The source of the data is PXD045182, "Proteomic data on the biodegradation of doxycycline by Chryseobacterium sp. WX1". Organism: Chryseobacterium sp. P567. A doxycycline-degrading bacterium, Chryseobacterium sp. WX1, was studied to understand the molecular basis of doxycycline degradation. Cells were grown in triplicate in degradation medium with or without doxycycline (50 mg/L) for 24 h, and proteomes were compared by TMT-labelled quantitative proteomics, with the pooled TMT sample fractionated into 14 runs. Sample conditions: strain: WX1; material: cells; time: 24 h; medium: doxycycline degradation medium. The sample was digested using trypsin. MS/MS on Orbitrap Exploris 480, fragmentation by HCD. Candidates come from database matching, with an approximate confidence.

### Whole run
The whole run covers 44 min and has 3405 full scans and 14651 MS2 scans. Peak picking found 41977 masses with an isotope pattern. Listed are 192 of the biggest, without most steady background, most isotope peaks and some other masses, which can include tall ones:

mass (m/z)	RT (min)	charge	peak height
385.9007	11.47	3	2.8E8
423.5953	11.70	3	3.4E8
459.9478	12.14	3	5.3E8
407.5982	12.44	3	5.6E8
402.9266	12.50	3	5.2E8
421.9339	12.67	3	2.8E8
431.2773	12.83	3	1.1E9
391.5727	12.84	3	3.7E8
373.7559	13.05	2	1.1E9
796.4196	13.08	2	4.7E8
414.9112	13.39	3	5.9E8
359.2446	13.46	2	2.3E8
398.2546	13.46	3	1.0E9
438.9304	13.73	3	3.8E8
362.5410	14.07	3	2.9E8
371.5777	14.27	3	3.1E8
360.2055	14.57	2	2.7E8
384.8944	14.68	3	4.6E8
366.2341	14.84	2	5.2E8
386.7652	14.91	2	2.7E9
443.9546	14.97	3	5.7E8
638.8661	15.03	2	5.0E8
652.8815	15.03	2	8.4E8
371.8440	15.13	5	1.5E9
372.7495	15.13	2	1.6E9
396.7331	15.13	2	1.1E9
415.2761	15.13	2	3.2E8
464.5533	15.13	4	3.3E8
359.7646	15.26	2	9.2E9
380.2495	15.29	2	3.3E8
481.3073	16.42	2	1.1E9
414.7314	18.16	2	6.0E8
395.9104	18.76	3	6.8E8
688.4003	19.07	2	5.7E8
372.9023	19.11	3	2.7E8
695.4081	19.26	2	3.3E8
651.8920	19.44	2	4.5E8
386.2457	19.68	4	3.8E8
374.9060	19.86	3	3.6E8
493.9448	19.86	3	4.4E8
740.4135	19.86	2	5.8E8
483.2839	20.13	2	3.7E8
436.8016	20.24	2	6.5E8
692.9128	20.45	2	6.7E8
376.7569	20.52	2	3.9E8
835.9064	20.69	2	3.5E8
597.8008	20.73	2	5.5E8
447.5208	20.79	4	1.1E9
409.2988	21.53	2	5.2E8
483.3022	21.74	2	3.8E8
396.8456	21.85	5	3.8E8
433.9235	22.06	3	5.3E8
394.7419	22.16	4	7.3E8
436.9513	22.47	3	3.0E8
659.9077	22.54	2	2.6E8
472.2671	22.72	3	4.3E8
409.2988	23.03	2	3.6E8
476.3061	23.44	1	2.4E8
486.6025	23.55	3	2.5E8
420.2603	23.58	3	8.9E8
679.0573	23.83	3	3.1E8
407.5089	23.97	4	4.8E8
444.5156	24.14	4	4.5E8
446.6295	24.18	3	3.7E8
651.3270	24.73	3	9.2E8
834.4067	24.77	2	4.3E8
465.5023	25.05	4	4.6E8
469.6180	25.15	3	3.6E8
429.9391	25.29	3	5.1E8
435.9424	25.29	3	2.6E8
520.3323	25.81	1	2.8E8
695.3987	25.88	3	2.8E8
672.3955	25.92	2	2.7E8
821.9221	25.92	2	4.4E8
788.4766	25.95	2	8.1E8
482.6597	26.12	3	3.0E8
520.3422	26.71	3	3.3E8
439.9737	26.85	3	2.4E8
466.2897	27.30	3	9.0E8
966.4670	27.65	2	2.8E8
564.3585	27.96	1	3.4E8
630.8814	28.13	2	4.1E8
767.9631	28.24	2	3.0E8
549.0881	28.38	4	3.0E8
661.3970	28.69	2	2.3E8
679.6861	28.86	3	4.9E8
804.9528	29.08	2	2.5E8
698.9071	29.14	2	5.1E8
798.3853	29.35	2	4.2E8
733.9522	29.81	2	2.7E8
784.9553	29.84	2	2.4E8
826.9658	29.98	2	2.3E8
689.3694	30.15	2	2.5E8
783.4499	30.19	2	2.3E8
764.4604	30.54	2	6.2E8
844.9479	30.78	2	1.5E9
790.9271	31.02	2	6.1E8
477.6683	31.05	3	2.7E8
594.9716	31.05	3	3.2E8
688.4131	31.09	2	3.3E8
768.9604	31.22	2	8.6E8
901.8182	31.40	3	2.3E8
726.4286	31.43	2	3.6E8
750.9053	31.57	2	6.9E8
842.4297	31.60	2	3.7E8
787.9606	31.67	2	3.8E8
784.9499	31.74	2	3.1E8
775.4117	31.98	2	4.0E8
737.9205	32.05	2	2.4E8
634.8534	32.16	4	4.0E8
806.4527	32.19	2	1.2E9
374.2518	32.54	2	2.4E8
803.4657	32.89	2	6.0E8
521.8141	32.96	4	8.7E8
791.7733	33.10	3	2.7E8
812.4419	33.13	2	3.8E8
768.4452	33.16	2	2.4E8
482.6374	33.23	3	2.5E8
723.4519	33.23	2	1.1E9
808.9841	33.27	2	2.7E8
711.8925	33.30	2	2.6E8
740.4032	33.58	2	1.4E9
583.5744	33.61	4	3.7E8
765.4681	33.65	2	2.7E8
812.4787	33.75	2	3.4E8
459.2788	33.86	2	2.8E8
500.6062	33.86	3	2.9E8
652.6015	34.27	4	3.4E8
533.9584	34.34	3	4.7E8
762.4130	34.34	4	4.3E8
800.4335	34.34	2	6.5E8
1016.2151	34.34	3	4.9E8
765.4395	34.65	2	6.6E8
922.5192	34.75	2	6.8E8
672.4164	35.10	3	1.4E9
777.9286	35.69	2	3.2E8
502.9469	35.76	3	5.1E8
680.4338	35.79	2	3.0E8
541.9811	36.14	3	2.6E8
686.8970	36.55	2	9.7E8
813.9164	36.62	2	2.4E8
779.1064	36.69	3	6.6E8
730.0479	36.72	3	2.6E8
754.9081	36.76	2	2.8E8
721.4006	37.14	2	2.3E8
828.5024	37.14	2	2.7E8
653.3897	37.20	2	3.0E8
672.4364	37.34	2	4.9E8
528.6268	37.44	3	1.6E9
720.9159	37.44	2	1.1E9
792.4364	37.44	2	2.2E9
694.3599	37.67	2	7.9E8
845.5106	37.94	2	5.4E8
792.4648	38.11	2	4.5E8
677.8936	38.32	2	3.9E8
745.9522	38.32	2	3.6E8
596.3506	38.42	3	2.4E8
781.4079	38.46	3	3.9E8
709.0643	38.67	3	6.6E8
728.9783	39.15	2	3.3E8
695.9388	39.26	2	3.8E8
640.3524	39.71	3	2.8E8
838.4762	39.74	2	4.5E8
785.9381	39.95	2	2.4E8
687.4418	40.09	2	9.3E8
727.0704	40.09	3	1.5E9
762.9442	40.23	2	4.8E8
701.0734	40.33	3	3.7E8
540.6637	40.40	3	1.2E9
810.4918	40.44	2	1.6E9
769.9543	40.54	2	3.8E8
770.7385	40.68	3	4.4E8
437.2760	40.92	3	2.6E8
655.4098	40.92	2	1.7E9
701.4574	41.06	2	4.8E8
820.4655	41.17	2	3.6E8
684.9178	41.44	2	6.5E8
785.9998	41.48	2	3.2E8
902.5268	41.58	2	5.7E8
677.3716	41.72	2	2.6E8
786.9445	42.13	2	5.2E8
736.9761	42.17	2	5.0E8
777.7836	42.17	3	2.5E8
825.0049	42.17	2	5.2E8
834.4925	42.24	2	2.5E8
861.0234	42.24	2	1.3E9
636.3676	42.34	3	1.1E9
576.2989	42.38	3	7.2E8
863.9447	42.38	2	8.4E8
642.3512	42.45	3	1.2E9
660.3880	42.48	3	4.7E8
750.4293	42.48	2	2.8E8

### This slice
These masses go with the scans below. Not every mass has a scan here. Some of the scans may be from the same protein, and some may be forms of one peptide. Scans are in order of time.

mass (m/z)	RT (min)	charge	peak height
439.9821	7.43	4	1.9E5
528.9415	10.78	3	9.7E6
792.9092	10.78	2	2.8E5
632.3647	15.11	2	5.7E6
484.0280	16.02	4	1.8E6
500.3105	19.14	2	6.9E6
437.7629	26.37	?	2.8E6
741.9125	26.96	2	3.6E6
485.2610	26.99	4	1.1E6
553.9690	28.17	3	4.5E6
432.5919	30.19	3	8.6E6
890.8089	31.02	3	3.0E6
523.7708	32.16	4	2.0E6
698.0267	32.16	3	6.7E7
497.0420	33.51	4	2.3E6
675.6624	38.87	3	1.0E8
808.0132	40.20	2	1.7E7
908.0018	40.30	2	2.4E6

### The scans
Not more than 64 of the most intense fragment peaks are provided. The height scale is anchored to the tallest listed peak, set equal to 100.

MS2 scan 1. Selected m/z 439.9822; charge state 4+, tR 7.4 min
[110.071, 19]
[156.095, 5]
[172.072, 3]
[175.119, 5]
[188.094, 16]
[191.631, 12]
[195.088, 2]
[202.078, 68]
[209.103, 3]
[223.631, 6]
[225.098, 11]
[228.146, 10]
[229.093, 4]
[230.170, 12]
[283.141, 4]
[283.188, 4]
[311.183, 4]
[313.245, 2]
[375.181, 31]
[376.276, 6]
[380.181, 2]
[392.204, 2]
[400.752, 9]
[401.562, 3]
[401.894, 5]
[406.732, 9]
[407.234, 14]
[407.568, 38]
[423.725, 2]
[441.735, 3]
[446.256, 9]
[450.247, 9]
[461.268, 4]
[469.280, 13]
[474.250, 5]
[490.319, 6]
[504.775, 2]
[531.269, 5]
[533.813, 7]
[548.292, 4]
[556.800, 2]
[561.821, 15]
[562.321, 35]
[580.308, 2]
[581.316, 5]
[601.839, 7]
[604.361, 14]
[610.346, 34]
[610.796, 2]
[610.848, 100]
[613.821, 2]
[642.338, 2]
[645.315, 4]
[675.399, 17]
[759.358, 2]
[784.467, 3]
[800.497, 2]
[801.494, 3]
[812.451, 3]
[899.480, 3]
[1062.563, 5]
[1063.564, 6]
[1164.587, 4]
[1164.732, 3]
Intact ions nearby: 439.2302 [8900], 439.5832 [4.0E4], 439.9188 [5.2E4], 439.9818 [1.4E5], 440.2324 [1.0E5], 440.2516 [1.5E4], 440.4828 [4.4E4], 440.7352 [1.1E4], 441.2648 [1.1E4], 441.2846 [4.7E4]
Marked peaks:
b3	375.18
imm H	110.07
y4	675.40
b3++	188.09
y3	604.36
intact tag	230.17
b2	228.15
y5++	406.73
y6++	450.25
a4	446.26
y1	376.28
y2	490.32
b4	474.25
b6-CH4SO	581.32
b5	531.27
b6	645.32
b3-CH4SO	311.18
y8-NH3++	548.29
y6-NH3++	441.74
y6	899.48
y5	812.45
y10++	642.34
b7	759.36
b7++	380.18
y8++	556.80
y9++	613.82
First choice: RAM(+15.99)VGNNVSHANNK(+229.16) (near certain, 99%)
From: Large ribosomal subunit protein bL28 (rpmB, A0A1Z3W4J5, Chryseobacterium indologenes)

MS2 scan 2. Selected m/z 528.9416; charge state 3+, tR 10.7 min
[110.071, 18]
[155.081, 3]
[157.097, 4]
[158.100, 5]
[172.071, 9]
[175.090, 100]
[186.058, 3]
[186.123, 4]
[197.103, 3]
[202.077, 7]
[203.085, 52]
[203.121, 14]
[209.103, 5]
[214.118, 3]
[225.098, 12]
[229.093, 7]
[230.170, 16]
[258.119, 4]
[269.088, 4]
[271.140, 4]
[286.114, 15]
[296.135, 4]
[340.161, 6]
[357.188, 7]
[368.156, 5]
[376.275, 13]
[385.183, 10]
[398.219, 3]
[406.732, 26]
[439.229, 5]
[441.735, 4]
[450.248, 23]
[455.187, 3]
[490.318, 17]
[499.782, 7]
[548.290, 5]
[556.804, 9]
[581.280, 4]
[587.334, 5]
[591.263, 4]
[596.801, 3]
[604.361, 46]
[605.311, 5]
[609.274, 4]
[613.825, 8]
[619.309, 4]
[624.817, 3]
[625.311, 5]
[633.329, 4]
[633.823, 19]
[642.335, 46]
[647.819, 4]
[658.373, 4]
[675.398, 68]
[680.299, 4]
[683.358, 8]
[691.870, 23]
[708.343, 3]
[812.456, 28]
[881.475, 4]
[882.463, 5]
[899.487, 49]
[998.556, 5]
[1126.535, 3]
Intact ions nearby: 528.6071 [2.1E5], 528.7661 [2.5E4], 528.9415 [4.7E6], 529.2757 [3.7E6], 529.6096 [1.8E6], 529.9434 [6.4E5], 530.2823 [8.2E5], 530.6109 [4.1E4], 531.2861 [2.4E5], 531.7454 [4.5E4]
Against scan 1, the neutral mass is about 172.10 Da lighter. Recurring here: that scan's y4, y5, y5++, y6, y6++, y8++, y9++ and y10++. Shifted by that mass: scan 1's b3 to 203.09 (b2 here).
Marked peaks:
a2	175.09
y4	675.40
b2	203.09
y6	899.49
y10++	642.34
y3	604.36
y5	812.46
y5++	406.73
y6++	450.25
y11++	691.87
y10-NH3++	633.82
imm H	110.07
y2	490.32
intact tag	230.17
internal GNN	286.11
y1	376.28
internal SH	225.10
internal VGNN	385.18
internal GN	172.07
y8++	556.80
y11-NH3++	683.36
y9++	613.83
internal NN	229.09
y7++	499.78
internal HA	209.10
y7	998.56
y6-NH3	882.46
y9-NH3++	605.31
y8-NH3++	548.29
y3-NH3	587.33
y4-NH3	658.37
y6-NH3++	441.74
internal VG	157.10
internal SHA	296.14
y6-H2O	881.48
y10-H2O++	633.33
internal VGN	271.14
internal NV-CO	186.12
y5-NH3++	398.22
internal NV	214.12
internal SH-CO	197.10
First choice: AMVGNNVSHANNK(+229.16) (near certain, 99%)
From: Large ribosomal subunit protein bL28 (rpmB, A0A1Z3W4J5, Chryseobacterium indologenes)

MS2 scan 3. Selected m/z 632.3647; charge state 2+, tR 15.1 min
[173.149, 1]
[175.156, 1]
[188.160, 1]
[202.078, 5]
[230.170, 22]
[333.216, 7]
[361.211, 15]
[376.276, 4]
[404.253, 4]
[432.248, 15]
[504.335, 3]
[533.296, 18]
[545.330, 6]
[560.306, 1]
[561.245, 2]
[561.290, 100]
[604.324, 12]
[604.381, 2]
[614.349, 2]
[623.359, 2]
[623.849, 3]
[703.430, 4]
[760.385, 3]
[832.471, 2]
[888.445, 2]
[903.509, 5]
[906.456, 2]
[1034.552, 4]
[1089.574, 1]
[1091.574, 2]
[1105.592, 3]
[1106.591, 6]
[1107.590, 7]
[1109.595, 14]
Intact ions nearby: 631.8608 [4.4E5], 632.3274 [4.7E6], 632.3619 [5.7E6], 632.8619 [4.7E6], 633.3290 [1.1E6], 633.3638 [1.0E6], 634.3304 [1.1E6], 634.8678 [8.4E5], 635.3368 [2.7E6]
Marked peaks: none
First choice: not identified

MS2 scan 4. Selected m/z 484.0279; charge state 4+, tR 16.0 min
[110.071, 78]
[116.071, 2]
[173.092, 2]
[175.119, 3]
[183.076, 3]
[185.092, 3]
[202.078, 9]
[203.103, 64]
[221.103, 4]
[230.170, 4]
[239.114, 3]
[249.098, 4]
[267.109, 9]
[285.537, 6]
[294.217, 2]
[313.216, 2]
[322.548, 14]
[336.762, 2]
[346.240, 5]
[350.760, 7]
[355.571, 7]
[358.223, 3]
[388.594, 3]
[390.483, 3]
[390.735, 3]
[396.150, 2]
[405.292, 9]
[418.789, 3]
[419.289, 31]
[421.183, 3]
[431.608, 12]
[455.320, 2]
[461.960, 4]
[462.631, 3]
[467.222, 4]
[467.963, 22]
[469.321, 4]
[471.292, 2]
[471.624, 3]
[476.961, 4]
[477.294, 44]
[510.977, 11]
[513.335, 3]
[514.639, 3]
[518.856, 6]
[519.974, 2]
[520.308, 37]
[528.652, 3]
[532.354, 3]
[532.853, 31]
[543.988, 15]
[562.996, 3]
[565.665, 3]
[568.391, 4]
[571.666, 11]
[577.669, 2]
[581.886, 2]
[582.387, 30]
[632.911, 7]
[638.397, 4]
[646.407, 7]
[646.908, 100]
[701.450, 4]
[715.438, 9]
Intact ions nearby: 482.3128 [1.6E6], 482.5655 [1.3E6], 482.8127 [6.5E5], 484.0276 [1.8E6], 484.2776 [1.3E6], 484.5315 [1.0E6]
Marked peaks:
b7++	646.91
imm H	110.07
y2	203.10
b8+++	477.29
b9+++	520.31
b3++	419.29
b5++	532.85
b6++	582.39
b10+++	543.99
b4+++	322.55
b7+++	431.61
internal EH	267.11
b8++	715.44
b5+++	355.57
b2++	350.76
intact tag	230.17
internal EH-H2O	249.10
b7-NH3++	638.40
y2-H2O	185.09
b6+++	388.59
internal EH-CO	239.11
internal AT	173.09
b11+++	577.67
b1++	294.22
internal EHE	396.15
First choice: (+229.16)-K(+229.16)LHQVVEHEATPS (near certain, 99%)
From: Large ribosomal subunit protein uL30 (rpmD, A0A1Z3W866, Chryseobacterium indologenes)

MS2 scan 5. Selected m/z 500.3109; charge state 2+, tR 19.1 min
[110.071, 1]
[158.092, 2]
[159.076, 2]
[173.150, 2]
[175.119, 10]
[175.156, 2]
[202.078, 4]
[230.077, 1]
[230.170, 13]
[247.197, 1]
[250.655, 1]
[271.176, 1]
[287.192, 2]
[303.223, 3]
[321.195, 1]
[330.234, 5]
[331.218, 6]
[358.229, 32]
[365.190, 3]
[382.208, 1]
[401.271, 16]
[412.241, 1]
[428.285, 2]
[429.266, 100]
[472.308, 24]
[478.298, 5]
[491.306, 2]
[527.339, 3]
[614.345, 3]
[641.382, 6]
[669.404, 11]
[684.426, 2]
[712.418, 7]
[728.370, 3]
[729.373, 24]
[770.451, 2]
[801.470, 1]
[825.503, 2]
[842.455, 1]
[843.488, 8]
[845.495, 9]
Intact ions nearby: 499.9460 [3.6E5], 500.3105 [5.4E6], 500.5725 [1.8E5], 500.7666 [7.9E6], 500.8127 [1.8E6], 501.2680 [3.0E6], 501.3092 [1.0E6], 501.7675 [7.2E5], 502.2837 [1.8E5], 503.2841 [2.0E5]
Marked peaks:
intact tag	230.17
y6	669.40
y1	175.12
b5	712.42
b1	331.22
b4	641.38
a1	303.22
b3	527.34
b6	825.50
precursor-H2O++	491.31
y1-NH3	158.09
a5	684.43
y2-NH3	271.18
First choice: (+229.16)-TPVNALR (near certain, 98%)
From: Secretion system C-terminal sorting domain-containing protein (AOB46_07415, A0A0N0ZXQ9, Chryseobacterium indologenes)

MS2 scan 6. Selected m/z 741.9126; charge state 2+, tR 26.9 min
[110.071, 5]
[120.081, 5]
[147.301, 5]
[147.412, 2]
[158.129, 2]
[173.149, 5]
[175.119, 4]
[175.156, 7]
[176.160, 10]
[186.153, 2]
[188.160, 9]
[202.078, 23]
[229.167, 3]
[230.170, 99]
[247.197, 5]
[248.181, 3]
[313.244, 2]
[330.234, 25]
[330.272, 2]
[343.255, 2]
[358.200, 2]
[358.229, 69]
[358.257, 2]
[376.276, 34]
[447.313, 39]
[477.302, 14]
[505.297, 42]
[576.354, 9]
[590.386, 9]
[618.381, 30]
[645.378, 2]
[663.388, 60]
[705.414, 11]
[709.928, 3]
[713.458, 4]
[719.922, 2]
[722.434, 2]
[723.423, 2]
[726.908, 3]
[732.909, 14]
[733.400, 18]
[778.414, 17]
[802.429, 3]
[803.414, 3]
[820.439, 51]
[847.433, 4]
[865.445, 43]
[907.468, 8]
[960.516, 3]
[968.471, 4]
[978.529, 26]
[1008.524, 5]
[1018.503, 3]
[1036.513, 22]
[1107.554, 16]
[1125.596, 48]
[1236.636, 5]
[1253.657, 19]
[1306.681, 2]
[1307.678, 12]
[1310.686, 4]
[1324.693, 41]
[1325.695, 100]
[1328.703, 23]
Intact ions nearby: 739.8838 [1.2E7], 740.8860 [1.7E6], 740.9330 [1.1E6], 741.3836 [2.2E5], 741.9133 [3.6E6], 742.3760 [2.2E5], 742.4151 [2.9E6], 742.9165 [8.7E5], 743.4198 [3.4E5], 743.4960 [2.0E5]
Marked peaks:
intact tag	230.17
b1	358.23
y4	663.39
b5	820.44
y8	1125.60
y6	865.45
b2	505.30
y2	447.31
y1	376.28
b3	618.38
y7	978.53
a1	330.23
b7	1036.51
precursor-NH3++	733.40
y5	778.41
b8	1107.55
precursor-H2O++	732.91
a2	477.30
b4	705.41
y3	576.35
a3	590.39
b6	907.47
imm F	120.08
a7	1008.52
y6-H2O	847.43
b7-H2O	1018.50
y7-H2O	960.52
b5-NH3	803.41
b5-H2O	802.43
y4-H2O	645.38
First choice: (+229.16)-QFISDSEAK(+229.16) (near certain, 99%)
From: Adenosine kinase (EU348_09925, A0A411DMC6, Chryseobacterium indologenes)

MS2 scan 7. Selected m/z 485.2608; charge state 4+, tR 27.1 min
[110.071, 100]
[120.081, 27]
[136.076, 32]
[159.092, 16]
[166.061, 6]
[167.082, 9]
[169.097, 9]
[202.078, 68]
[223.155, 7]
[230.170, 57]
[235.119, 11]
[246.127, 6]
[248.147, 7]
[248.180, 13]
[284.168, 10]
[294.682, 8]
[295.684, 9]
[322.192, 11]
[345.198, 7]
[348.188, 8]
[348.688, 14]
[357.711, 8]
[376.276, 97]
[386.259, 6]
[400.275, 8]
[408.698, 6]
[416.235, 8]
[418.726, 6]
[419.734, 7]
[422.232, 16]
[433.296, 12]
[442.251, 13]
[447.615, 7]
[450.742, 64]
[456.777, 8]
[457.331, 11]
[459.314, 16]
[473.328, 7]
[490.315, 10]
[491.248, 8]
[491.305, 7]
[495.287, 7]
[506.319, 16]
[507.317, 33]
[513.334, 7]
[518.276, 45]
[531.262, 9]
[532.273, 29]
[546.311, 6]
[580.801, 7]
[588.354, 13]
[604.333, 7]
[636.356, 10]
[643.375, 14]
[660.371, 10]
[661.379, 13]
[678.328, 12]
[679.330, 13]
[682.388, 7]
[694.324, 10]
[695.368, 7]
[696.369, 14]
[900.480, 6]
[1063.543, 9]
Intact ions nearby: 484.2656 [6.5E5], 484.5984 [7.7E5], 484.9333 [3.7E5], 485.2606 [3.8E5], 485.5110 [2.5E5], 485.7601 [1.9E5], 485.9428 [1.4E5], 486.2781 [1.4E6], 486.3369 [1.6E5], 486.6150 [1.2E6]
Marked peaks:
imm H	110.07
y1	376.28
b6++	450.74
intact tag	230.17
y2	507.32
imm Y	136.08
b7++	532.27
b2	506.32
b5++	422.23
b3	643.38
b3++	322.19
y3	636.36
internal PA	169.10
b7	1063.54
b4++	357.71
y4-H2O++	345.20
b8++	580.80
b6	900.48
First choice: (+229.16)-YIHAEGYPAAEMK(+229.16) (near certain, 99%)
From: Glutamine--fructose-6-phosphate aminotransferase [isomerizing] (glmS, A0A411DPV4, Chryseobacterium indologenes)

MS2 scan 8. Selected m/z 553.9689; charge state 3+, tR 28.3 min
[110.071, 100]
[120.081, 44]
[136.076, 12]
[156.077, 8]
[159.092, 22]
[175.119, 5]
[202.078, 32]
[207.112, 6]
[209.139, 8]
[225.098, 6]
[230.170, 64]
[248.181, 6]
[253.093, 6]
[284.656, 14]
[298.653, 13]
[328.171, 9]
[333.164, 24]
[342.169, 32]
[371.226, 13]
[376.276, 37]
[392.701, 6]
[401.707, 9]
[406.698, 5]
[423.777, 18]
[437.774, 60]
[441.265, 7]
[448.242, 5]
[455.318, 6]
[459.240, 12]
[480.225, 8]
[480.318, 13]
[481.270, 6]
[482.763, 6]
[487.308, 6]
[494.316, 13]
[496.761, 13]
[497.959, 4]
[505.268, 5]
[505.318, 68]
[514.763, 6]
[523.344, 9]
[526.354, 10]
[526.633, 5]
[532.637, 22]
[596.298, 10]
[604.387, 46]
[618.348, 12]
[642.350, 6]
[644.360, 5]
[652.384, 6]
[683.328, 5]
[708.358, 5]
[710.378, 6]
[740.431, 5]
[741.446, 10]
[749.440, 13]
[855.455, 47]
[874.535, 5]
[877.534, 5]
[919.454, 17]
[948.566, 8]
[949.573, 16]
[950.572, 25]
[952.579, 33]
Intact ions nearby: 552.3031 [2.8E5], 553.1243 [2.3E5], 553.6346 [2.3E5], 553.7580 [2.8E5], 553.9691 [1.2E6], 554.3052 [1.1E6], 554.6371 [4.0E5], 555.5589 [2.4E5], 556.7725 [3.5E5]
Marked peaks:
imm H	110.07
y2	505.32
intact tag	230.17
b6-CH4SO	855.46
y3	604.39
y1	376.28
precursor-CH4SO+++	532.64
imm W	159.09
b6	919.45
y4++	371.23
b4	618.35
y4	741.45
b3-CH4SO	441.27
y9++	642.35
y2-H2O	487.31
b3	505.27
b5-CH4SO	740.43
b2	448.24
First choice: (+229.16)-M(+15.99)AGIWDHVEK(+229.16) (near certain, 99%)
From: Glutamine--fructose-6-phosphate aminotransferase [isomerizing] (glmS, A0A411DPV4, Chryseobacterium indologenes)

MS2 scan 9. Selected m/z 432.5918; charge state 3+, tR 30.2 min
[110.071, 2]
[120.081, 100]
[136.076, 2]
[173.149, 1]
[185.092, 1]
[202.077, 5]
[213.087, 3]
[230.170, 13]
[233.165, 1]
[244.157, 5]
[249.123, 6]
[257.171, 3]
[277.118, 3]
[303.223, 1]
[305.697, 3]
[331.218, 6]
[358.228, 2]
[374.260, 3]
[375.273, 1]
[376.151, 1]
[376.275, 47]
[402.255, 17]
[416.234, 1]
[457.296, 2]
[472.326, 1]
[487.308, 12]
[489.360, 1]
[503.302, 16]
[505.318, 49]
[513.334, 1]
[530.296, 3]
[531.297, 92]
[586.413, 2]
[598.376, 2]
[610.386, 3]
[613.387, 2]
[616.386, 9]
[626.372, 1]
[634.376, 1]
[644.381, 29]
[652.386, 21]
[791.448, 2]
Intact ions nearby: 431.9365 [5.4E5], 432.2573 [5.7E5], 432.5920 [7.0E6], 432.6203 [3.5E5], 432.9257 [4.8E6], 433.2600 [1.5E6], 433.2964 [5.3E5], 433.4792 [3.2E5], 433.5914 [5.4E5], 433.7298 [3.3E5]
Marked peaks:
imm F	120.08
b3	531.30
y2	505.32
y1	376.28
b4	644.38
y3	652.39
b2	402.26
a3	503.30
intact tag	230.17
y2-H2O	487.31
a4	616.39
b1	331.22
internal FE-CO	249.12
y2-H2O++	244.16
a2	374.26
internal FE	277.12
b5	791.45
b4-H2O	626.37
y3-H2O	634.38
a1	303.22
First choice: (+229.16)-TAEIFEK(+229.16) (near certain, 99%)
From: Single-stranded DNA-binding protein (ssb, A0A411DQH4, Chryseobacterium indologenes)

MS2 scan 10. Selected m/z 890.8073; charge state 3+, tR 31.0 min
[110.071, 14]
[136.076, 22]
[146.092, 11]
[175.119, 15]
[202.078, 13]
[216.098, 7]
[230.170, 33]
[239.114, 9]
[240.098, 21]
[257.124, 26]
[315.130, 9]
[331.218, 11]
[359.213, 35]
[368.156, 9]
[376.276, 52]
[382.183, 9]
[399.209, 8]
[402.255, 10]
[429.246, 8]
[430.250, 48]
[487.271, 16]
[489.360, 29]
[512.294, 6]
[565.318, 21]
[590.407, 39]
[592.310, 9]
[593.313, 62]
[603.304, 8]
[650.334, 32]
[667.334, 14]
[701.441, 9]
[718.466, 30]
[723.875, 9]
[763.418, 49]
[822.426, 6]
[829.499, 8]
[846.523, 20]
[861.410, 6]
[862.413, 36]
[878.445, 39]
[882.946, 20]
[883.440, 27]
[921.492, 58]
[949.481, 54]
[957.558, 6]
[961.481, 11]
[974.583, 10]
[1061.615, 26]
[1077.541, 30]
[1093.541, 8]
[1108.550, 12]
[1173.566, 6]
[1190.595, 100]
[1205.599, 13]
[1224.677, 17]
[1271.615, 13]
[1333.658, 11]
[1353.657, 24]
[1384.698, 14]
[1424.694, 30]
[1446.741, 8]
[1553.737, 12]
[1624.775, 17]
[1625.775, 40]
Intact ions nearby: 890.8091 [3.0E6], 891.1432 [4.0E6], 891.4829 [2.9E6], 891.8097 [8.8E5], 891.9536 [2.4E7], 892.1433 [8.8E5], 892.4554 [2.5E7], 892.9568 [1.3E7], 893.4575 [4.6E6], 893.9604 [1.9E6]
Marked peaks:
a6	921.49
b6	949.48
y1	376.28
b4	763.42
b5	878.45
y3	590.41
intact tag	230.17
b3	650.33
y4	718.47
b7	1077.54
y2	489.36
y7	1061.62
imm Y	136.08
y5	846.52
y8	1224.68
b2	487.27
b8	1205.60
b9	1333.66
y6	974.58
y4-NH3	701.44
internal N(+0.98)AQ	315.13
y5-NH3	829.50
b10	1446.74
y6-NH3	957.56
First choice: (+229.16)-QEYLN(+0.98)AQQQLYSQQQTLK(+229.16) (near certain, 99%)
From: Efflux RND transporter periplasmic adaptor subunit (EU348_05145, A0A411DJS4, Chryseobacterium indologenes)

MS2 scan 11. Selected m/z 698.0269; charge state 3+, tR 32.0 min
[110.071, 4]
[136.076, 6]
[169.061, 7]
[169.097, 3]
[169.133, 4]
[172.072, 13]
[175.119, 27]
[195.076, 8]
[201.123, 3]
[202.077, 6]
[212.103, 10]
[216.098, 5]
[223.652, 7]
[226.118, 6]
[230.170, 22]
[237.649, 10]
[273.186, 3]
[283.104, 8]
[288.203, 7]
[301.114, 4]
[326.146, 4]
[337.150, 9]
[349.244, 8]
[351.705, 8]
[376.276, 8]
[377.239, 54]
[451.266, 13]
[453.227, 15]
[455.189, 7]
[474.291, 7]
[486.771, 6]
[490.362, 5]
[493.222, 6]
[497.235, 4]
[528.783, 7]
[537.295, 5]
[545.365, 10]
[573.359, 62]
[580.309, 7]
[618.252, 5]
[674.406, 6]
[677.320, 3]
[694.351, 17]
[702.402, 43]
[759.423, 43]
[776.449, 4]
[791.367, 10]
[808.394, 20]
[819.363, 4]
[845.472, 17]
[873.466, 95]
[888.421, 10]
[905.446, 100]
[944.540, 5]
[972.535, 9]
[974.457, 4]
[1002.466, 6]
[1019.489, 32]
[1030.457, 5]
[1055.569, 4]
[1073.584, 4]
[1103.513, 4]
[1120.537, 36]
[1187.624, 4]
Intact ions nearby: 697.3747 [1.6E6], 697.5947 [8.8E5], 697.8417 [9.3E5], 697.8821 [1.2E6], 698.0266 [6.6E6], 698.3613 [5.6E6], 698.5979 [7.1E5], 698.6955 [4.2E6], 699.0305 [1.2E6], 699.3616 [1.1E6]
Marked peaks:
y7	905.45
b6	873.47
b3	573.36
b1	377.24
b4	702.40
b5	759.42
y9	1120.54
y8	1019.49
y1	175.12
intact tag	230.17
y6	808.39
y5	694.35
a6	845.47
y7++	453.23
y3	451.27
internal GN	172.07
y6-NH3	791.37
y7-NH3	888.42
internal NP	212.10
a3	545.37
b7	972.54
a1	349.24
internal EGN-H2O	283.10
y2	288.20
b2	474.29
internal PNNE	455.19
y4	580.31
y8-NH3	1002.47
a4	674.41
imm Y	136.08
a7	944.54
internal TN	216.10
internal PNNEY	618.25
internal EGN	301.11
b9	1187.62
internal PVEGN	497.24
internal NPN	326.15
b8	1073.58
y9-NH3	1103.51
b8-H2O	1055.57
internal VT	201.12
y5-NH3	677.32
First choice: (+229.16)-FPVEGNVTNPNNEYIR (near certain, 99%)
From: Efflux RND transporter periplasmic adaptor subunit (EU348_05145, A0A411DJS4, Chryseobacterium indologenes)

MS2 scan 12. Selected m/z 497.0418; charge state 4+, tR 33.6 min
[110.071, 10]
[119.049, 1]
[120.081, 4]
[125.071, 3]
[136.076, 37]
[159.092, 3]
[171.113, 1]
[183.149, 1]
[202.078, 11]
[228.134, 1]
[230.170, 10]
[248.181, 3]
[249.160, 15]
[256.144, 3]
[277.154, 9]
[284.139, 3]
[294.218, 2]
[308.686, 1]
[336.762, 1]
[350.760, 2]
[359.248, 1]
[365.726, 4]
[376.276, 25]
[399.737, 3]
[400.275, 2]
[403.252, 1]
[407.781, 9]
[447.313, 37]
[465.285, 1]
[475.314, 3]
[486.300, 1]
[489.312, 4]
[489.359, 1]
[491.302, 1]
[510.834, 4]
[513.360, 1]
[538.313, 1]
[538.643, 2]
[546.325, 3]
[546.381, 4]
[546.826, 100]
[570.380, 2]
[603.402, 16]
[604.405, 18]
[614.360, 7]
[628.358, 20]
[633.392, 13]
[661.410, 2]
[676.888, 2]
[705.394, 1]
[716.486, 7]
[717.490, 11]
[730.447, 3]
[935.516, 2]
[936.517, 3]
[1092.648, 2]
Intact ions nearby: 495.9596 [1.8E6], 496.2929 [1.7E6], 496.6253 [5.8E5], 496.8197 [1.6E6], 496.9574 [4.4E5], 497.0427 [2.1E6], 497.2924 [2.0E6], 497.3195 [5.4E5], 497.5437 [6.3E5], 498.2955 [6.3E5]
Marked peaks:
b5++	546.83
y2	447.31
imm Y	136.08
y1	376.28
b6++	628.36
y3	633.39
intact tag	230.17
b3++	407.78
b4++	489.31
y4++	365.73
internal PW-CO	256.14
internal PW	284.14
y4	730.45
imm W	159.09
b2++	350.76
b1++	294.22
b5	1092.65
b7++	676.89
internal LN	228.13
y1-NH3	359.25
b5-NH3++	538.31
y3-NH3++	308.69
First choice: (+229.16)-K(+229.16)LNYDYPWAK(+229.16) (near certain, 99%)
From: Aminopeptidase N (EU348_04220, A0A411DJC4, Chryseobacterium indologenes)

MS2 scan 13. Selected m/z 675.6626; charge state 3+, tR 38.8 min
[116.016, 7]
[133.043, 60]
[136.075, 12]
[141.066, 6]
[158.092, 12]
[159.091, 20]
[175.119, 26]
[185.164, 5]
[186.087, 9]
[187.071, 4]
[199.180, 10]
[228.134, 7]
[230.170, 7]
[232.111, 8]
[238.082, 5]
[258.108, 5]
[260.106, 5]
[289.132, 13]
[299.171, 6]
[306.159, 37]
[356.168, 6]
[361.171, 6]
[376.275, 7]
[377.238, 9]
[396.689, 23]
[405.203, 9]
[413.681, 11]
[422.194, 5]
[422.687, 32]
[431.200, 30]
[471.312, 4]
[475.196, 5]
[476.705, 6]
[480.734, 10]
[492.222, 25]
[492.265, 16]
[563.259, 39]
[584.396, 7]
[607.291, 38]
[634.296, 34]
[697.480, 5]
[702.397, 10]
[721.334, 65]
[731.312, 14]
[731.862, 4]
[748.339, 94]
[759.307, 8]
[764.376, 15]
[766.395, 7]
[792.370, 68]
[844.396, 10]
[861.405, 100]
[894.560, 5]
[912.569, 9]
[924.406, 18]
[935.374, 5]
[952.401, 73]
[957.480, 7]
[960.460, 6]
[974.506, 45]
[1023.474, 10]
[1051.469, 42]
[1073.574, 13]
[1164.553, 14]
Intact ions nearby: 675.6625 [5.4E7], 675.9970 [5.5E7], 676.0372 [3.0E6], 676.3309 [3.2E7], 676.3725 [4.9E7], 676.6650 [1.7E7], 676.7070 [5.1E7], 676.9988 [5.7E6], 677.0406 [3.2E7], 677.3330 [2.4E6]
Marked peaks:
y7	748.34
b6	952.40
b5	792.37
b4	721.33
imm C(cam)	133.04
y9	974.51
b7	1051.47
y5	563.26
b3	607.29
y2	306.16
y6	634.30
y1	175.12
y4	492.22
a6	924.41
b2	492.27
a5	764.38
y7-NH3	731.31
b8	1164.55
y10	1073.57
y2-NH3	289.13
y1-NH3	158.09
a7	1023.47
y8-NH3	844.40
b1	377.24
internal NA	186.09
internal C(+57.02)V-CO	232.11
internal LN	228.13
intact tag	230.17
y9-NH3	957.48
internal LNA	299.17
b6-NH3	935.37
internal C(+57.02)V	260.11
internal AGE	258.11
y4-NH3	475.20
internal GE	187.07
First choice: (+229.16)-FDDNAC(+57.02)VLLNAAGEMR (near certain, 99%)
From: Large ribosomal subunit protein uL14 (rplN, A0A1Z3W7C2, Chryseobacterium indologenes)
Likely also present: (+229.16)-LQIIGGTWYGGEM(+15.99)K(+229.16)/3 at m/z 676.37, with y1 376.28, b2 471.31, b3 584.40, b4 697.48, y5 766.40, b7 912.57

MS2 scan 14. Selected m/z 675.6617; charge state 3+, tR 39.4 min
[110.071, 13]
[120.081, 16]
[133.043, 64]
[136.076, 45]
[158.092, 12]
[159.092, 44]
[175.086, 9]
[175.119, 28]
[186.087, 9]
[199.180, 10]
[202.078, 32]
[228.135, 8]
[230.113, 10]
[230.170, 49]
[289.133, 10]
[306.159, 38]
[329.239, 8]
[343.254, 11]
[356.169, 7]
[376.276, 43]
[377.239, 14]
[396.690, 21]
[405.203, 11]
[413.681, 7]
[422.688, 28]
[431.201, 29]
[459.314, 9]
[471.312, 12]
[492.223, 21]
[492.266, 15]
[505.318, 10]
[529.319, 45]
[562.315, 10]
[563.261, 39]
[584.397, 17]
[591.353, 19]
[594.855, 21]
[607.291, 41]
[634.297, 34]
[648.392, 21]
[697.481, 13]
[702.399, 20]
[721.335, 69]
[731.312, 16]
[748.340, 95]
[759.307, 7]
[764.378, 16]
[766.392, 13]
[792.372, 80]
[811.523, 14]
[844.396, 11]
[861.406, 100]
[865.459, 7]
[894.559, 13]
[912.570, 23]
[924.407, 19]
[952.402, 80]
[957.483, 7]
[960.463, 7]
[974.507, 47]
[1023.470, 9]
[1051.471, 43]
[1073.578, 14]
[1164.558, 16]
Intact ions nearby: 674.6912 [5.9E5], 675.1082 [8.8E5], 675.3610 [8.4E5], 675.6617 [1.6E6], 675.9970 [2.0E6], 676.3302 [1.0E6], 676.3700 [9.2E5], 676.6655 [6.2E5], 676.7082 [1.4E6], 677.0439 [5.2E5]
Same precursor as scan 13. Shared peaks include scan 13's y1, y2, y4, y5, y6, y7, y9 and y10.
Marked peaks:
y7	748.34
b5	792.37
b6	952.40
b4	721.34
imm C(cam)	133.04
intact tag	230.17
y9	974.51
b7	1051.47
b3	607.29
y5	563.26
y2	306.16
y6	634.30
y1	175.12
y4	492.22
a6	924.41
imm F	120.08
a5	764.38
y7-NH3	731.31
b8	1164.56
b2	492.27
y10	1073.58
b1	377.24
y1-NH3	158.09
y8-NH3	844.40
y2-NH3	289.13
a7	1023.47
internal NA	186.09
internal LN	228.14
y9-NH3	957.48
First choice: (+229.16)-FDDNAC(+57.02)VLLNAAGEMR (near certain, 99%)
From: Large ribosomal subunit protein uL14 (rplN, A0A1Z3W7C2, Chryseobacterium indologenes)
Likely also present: (+229.16)-LQIIGGTWYGGEM(+15.99)K(+229.16)/3 at m/z 676.37, with y1 376.28, b2 471.31, b3 584.40, b4 697.48, y5 766.39, b6 811.52, b7 912.57

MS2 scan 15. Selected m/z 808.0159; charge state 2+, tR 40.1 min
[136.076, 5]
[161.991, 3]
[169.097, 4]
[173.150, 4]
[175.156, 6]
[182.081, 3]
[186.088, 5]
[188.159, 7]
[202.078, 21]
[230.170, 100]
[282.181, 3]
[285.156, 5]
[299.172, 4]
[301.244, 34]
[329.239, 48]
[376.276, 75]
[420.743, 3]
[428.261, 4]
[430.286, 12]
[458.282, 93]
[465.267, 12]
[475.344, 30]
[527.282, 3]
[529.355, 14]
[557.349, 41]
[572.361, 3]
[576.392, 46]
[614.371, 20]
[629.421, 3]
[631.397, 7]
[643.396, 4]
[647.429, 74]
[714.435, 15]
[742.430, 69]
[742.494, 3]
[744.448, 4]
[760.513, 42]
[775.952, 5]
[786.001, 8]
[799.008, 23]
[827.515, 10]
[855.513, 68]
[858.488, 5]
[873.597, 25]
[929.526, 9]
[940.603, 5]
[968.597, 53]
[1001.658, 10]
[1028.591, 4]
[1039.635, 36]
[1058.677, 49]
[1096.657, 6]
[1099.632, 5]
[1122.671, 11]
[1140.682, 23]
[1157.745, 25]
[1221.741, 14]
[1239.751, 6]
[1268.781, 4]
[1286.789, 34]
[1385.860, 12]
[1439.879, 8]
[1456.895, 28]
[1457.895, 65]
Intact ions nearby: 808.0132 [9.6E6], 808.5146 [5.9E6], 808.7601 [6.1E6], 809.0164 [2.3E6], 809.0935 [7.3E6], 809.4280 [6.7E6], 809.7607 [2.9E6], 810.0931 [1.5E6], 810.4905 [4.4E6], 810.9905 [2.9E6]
Marked peaks:
intact tag	230.17
b2	458.28
y1	376.28
y4	647.43
b5	742.43
b6	855.51
b7	968.60
y8	1058.68
b1	329.24
y3	576.39
y5	760.51
b3	557.35
b8	1039.64
y10	1286.79
a1	301.24
y2	475.34
y9	1157.75
y6	873.60
b9	1140.68
precursor-H2O++	799.01
b4	614.37
a5	714.44
b10-H2O	1221.74
a3	529.36
a2	430.29
b9-H2O	1122.67
a6	827.52
y7	1001.66
b10	1239.75
internal VGQ	285.16
internal GQ	186.09
a7	940.60
y10-H2O	1268.78
internal GQL	299.17
y4-H2O	629.42
First choice: (+229.16)-VEVGQLIATVK(+229.16) (near certain, 99%)
From: Efflux RND transporter periplasmic adaptor subunit (EU348_05145, A0A411DJS4, Chryseobacterium indologenes)

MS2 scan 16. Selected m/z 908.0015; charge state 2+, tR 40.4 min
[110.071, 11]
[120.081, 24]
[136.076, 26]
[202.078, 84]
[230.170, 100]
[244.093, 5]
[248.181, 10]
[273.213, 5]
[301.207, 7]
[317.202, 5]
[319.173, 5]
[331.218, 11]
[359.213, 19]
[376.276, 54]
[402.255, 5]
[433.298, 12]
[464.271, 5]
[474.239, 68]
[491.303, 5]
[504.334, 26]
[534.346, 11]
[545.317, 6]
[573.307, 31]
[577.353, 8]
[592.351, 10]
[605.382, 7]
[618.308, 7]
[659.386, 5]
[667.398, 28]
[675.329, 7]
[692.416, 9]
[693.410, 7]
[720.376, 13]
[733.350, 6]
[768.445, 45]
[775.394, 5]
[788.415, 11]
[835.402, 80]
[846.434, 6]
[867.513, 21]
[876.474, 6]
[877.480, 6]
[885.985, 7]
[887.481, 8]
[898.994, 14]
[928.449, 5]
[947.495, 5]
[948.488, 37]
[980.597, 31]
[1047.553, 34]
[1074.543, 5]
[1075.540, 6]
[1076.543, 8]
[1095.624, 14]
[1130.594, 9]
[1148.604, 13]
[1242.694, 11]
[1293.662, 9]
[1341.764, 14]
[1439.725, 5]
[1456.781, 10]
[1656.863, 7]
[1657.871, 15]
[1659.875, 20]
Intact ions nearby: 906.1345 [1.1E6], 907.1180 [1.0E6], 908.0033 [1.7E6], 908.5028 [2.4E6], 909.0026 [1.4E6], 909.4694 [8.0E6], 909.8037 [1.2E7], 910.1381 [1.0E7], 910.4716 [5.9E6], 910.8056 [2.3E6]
Marked peaks:
intact tag	230.17
b5	835.40
b2	474.24
y1	376.28
y4	768.45
b6	948.49
b7	1047.55
b3	573.31
y6	980.60
y3	667.40
y2	504.33
imm Y	136.08
imm F	120.08
y5	867.51
b1	359.21
y7	1095.62
y9	1341.76
precursor-H2O++	898.99
b4	720.38
b8	1148.60
y8	1242.69
a1	331.22
y10	1456.78
b8-H2O	1130.59
b9-H2O	1293.66
a3	545.32
b10	1439.73
First choice: (+229.16)-EDVFDLVTYQK(+229.16) (near certain, 99%)
From: Aminopeptidase N (EU348_04220, A0A411DJC4, Chryseobacterium indologenes)

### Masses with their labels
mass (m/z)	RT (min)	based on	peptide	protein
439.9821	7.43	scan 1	RAM(+15.99)VGNNVSHANNK(+229.16)	rpmB
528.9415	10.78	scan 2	AMVGNNVSHANNK(+229.16)	rpmB
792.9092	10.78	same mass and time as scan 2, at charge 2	AMVGNNVSHANNK(+229.16)	rpmB
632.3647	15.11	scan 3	not assigned	-
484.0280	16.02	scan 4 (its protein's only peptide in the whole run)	(+229.16)-K(+229.16)LHQVVEHEATPS	rpmD (rests on one peptide)
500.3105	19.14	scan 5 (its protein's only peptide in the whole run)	(+229.16)-TPVNALR	Secretion system C-terminal sorting domain-containing protein (A0A0N0ZXQ9) (rests on one peptide)
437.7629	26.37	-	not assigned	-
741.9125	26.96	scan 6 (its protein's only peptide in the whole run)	(+229.16)-QFISDSEAK(+229.16)	Adenosine kinase (A0A411DMC6) (rests on one peptide)
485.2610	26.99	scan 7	(+229.16)-YIHAEGYPAAEMK(+229.16)	glmS
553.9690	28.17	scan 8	(+229.16)-M(+15.99)AGIWDHVEK(+229.16)	glmS
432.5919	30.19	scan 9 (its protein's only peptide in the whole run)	(+229.16)-TAEIFEK(+229.16)	ssb (rests on one peptide)
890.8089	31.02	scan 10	(+229.16)-QEYLN(+0.98)AQQQLYSQQQTLK(+229.16)	Efflux RND transporter periplasmic adaptor subunit (A0A411DJS4)
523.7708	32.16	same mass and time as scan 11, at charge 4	(+229.16)-FPVEGNVTNPNNEYIR	Efflux RND transporter periplasmic adaptor subunit (A0A411DJS4)
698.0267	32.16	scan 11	(+229.16)-FPVEGNVTNPNNEYIR	Efflux RND transporter periplasmic adaptor subunit (A0A411DJS4)
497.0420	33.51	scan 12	(+229.16)-K(+229.16)LNYDYPWAK(+229.16)	Aminopeptidase N (A0A411DJC4)
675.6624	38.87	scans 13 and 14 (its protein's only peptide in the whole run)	(+229.16)-FDDNAC(+57.02)VLLNAAGEMR	rplN (rests on one peptide)
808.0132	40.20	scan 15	(+229.16)-VEVGQLIATVK(+229.16)	Efflux RND transporter periplasmic adaptor subunit (A0A411DJS4)
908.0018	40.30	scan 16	(+229.16)-EDVFDLVTYQK(+229.16)	Aminopeptidase N (A0A411DJC4)

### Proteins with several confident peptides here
- Scans 1 and 2: 2 peptides of Large ribosomal subunit protein bL28 (rpmB, A0A1Z3W4J5, Chryseobacterium indologenes). These scans cover residues 11-24 of its 80 residues.
- Scans 7 and 8: 2 peptides of Glutamine--fructose-6-phosphate aminotransferase [isomerizing] (glmS, A0A411DPV4, Chryseobacterium indologenes). These scans cover residues 287-296 and 500-512 of its 617 residues.
- Scans 10, 11 and 15: 3 peptides of Efflux RND transporter periplasmic adaptor subunit (EU348_05145, A0A411DJS4, Chryseobacterium indologenes). These scans cover residues 90-100, 151-168 and 294-309 of its 405 residues.
- Scans 12 and 16: 2 peptides of Aminopeptidase N (EU348_04220, A0A411DJC4, Chryseobacterium indologenes). These scans cover residues 282-291 and 410-420 of its 836 residues.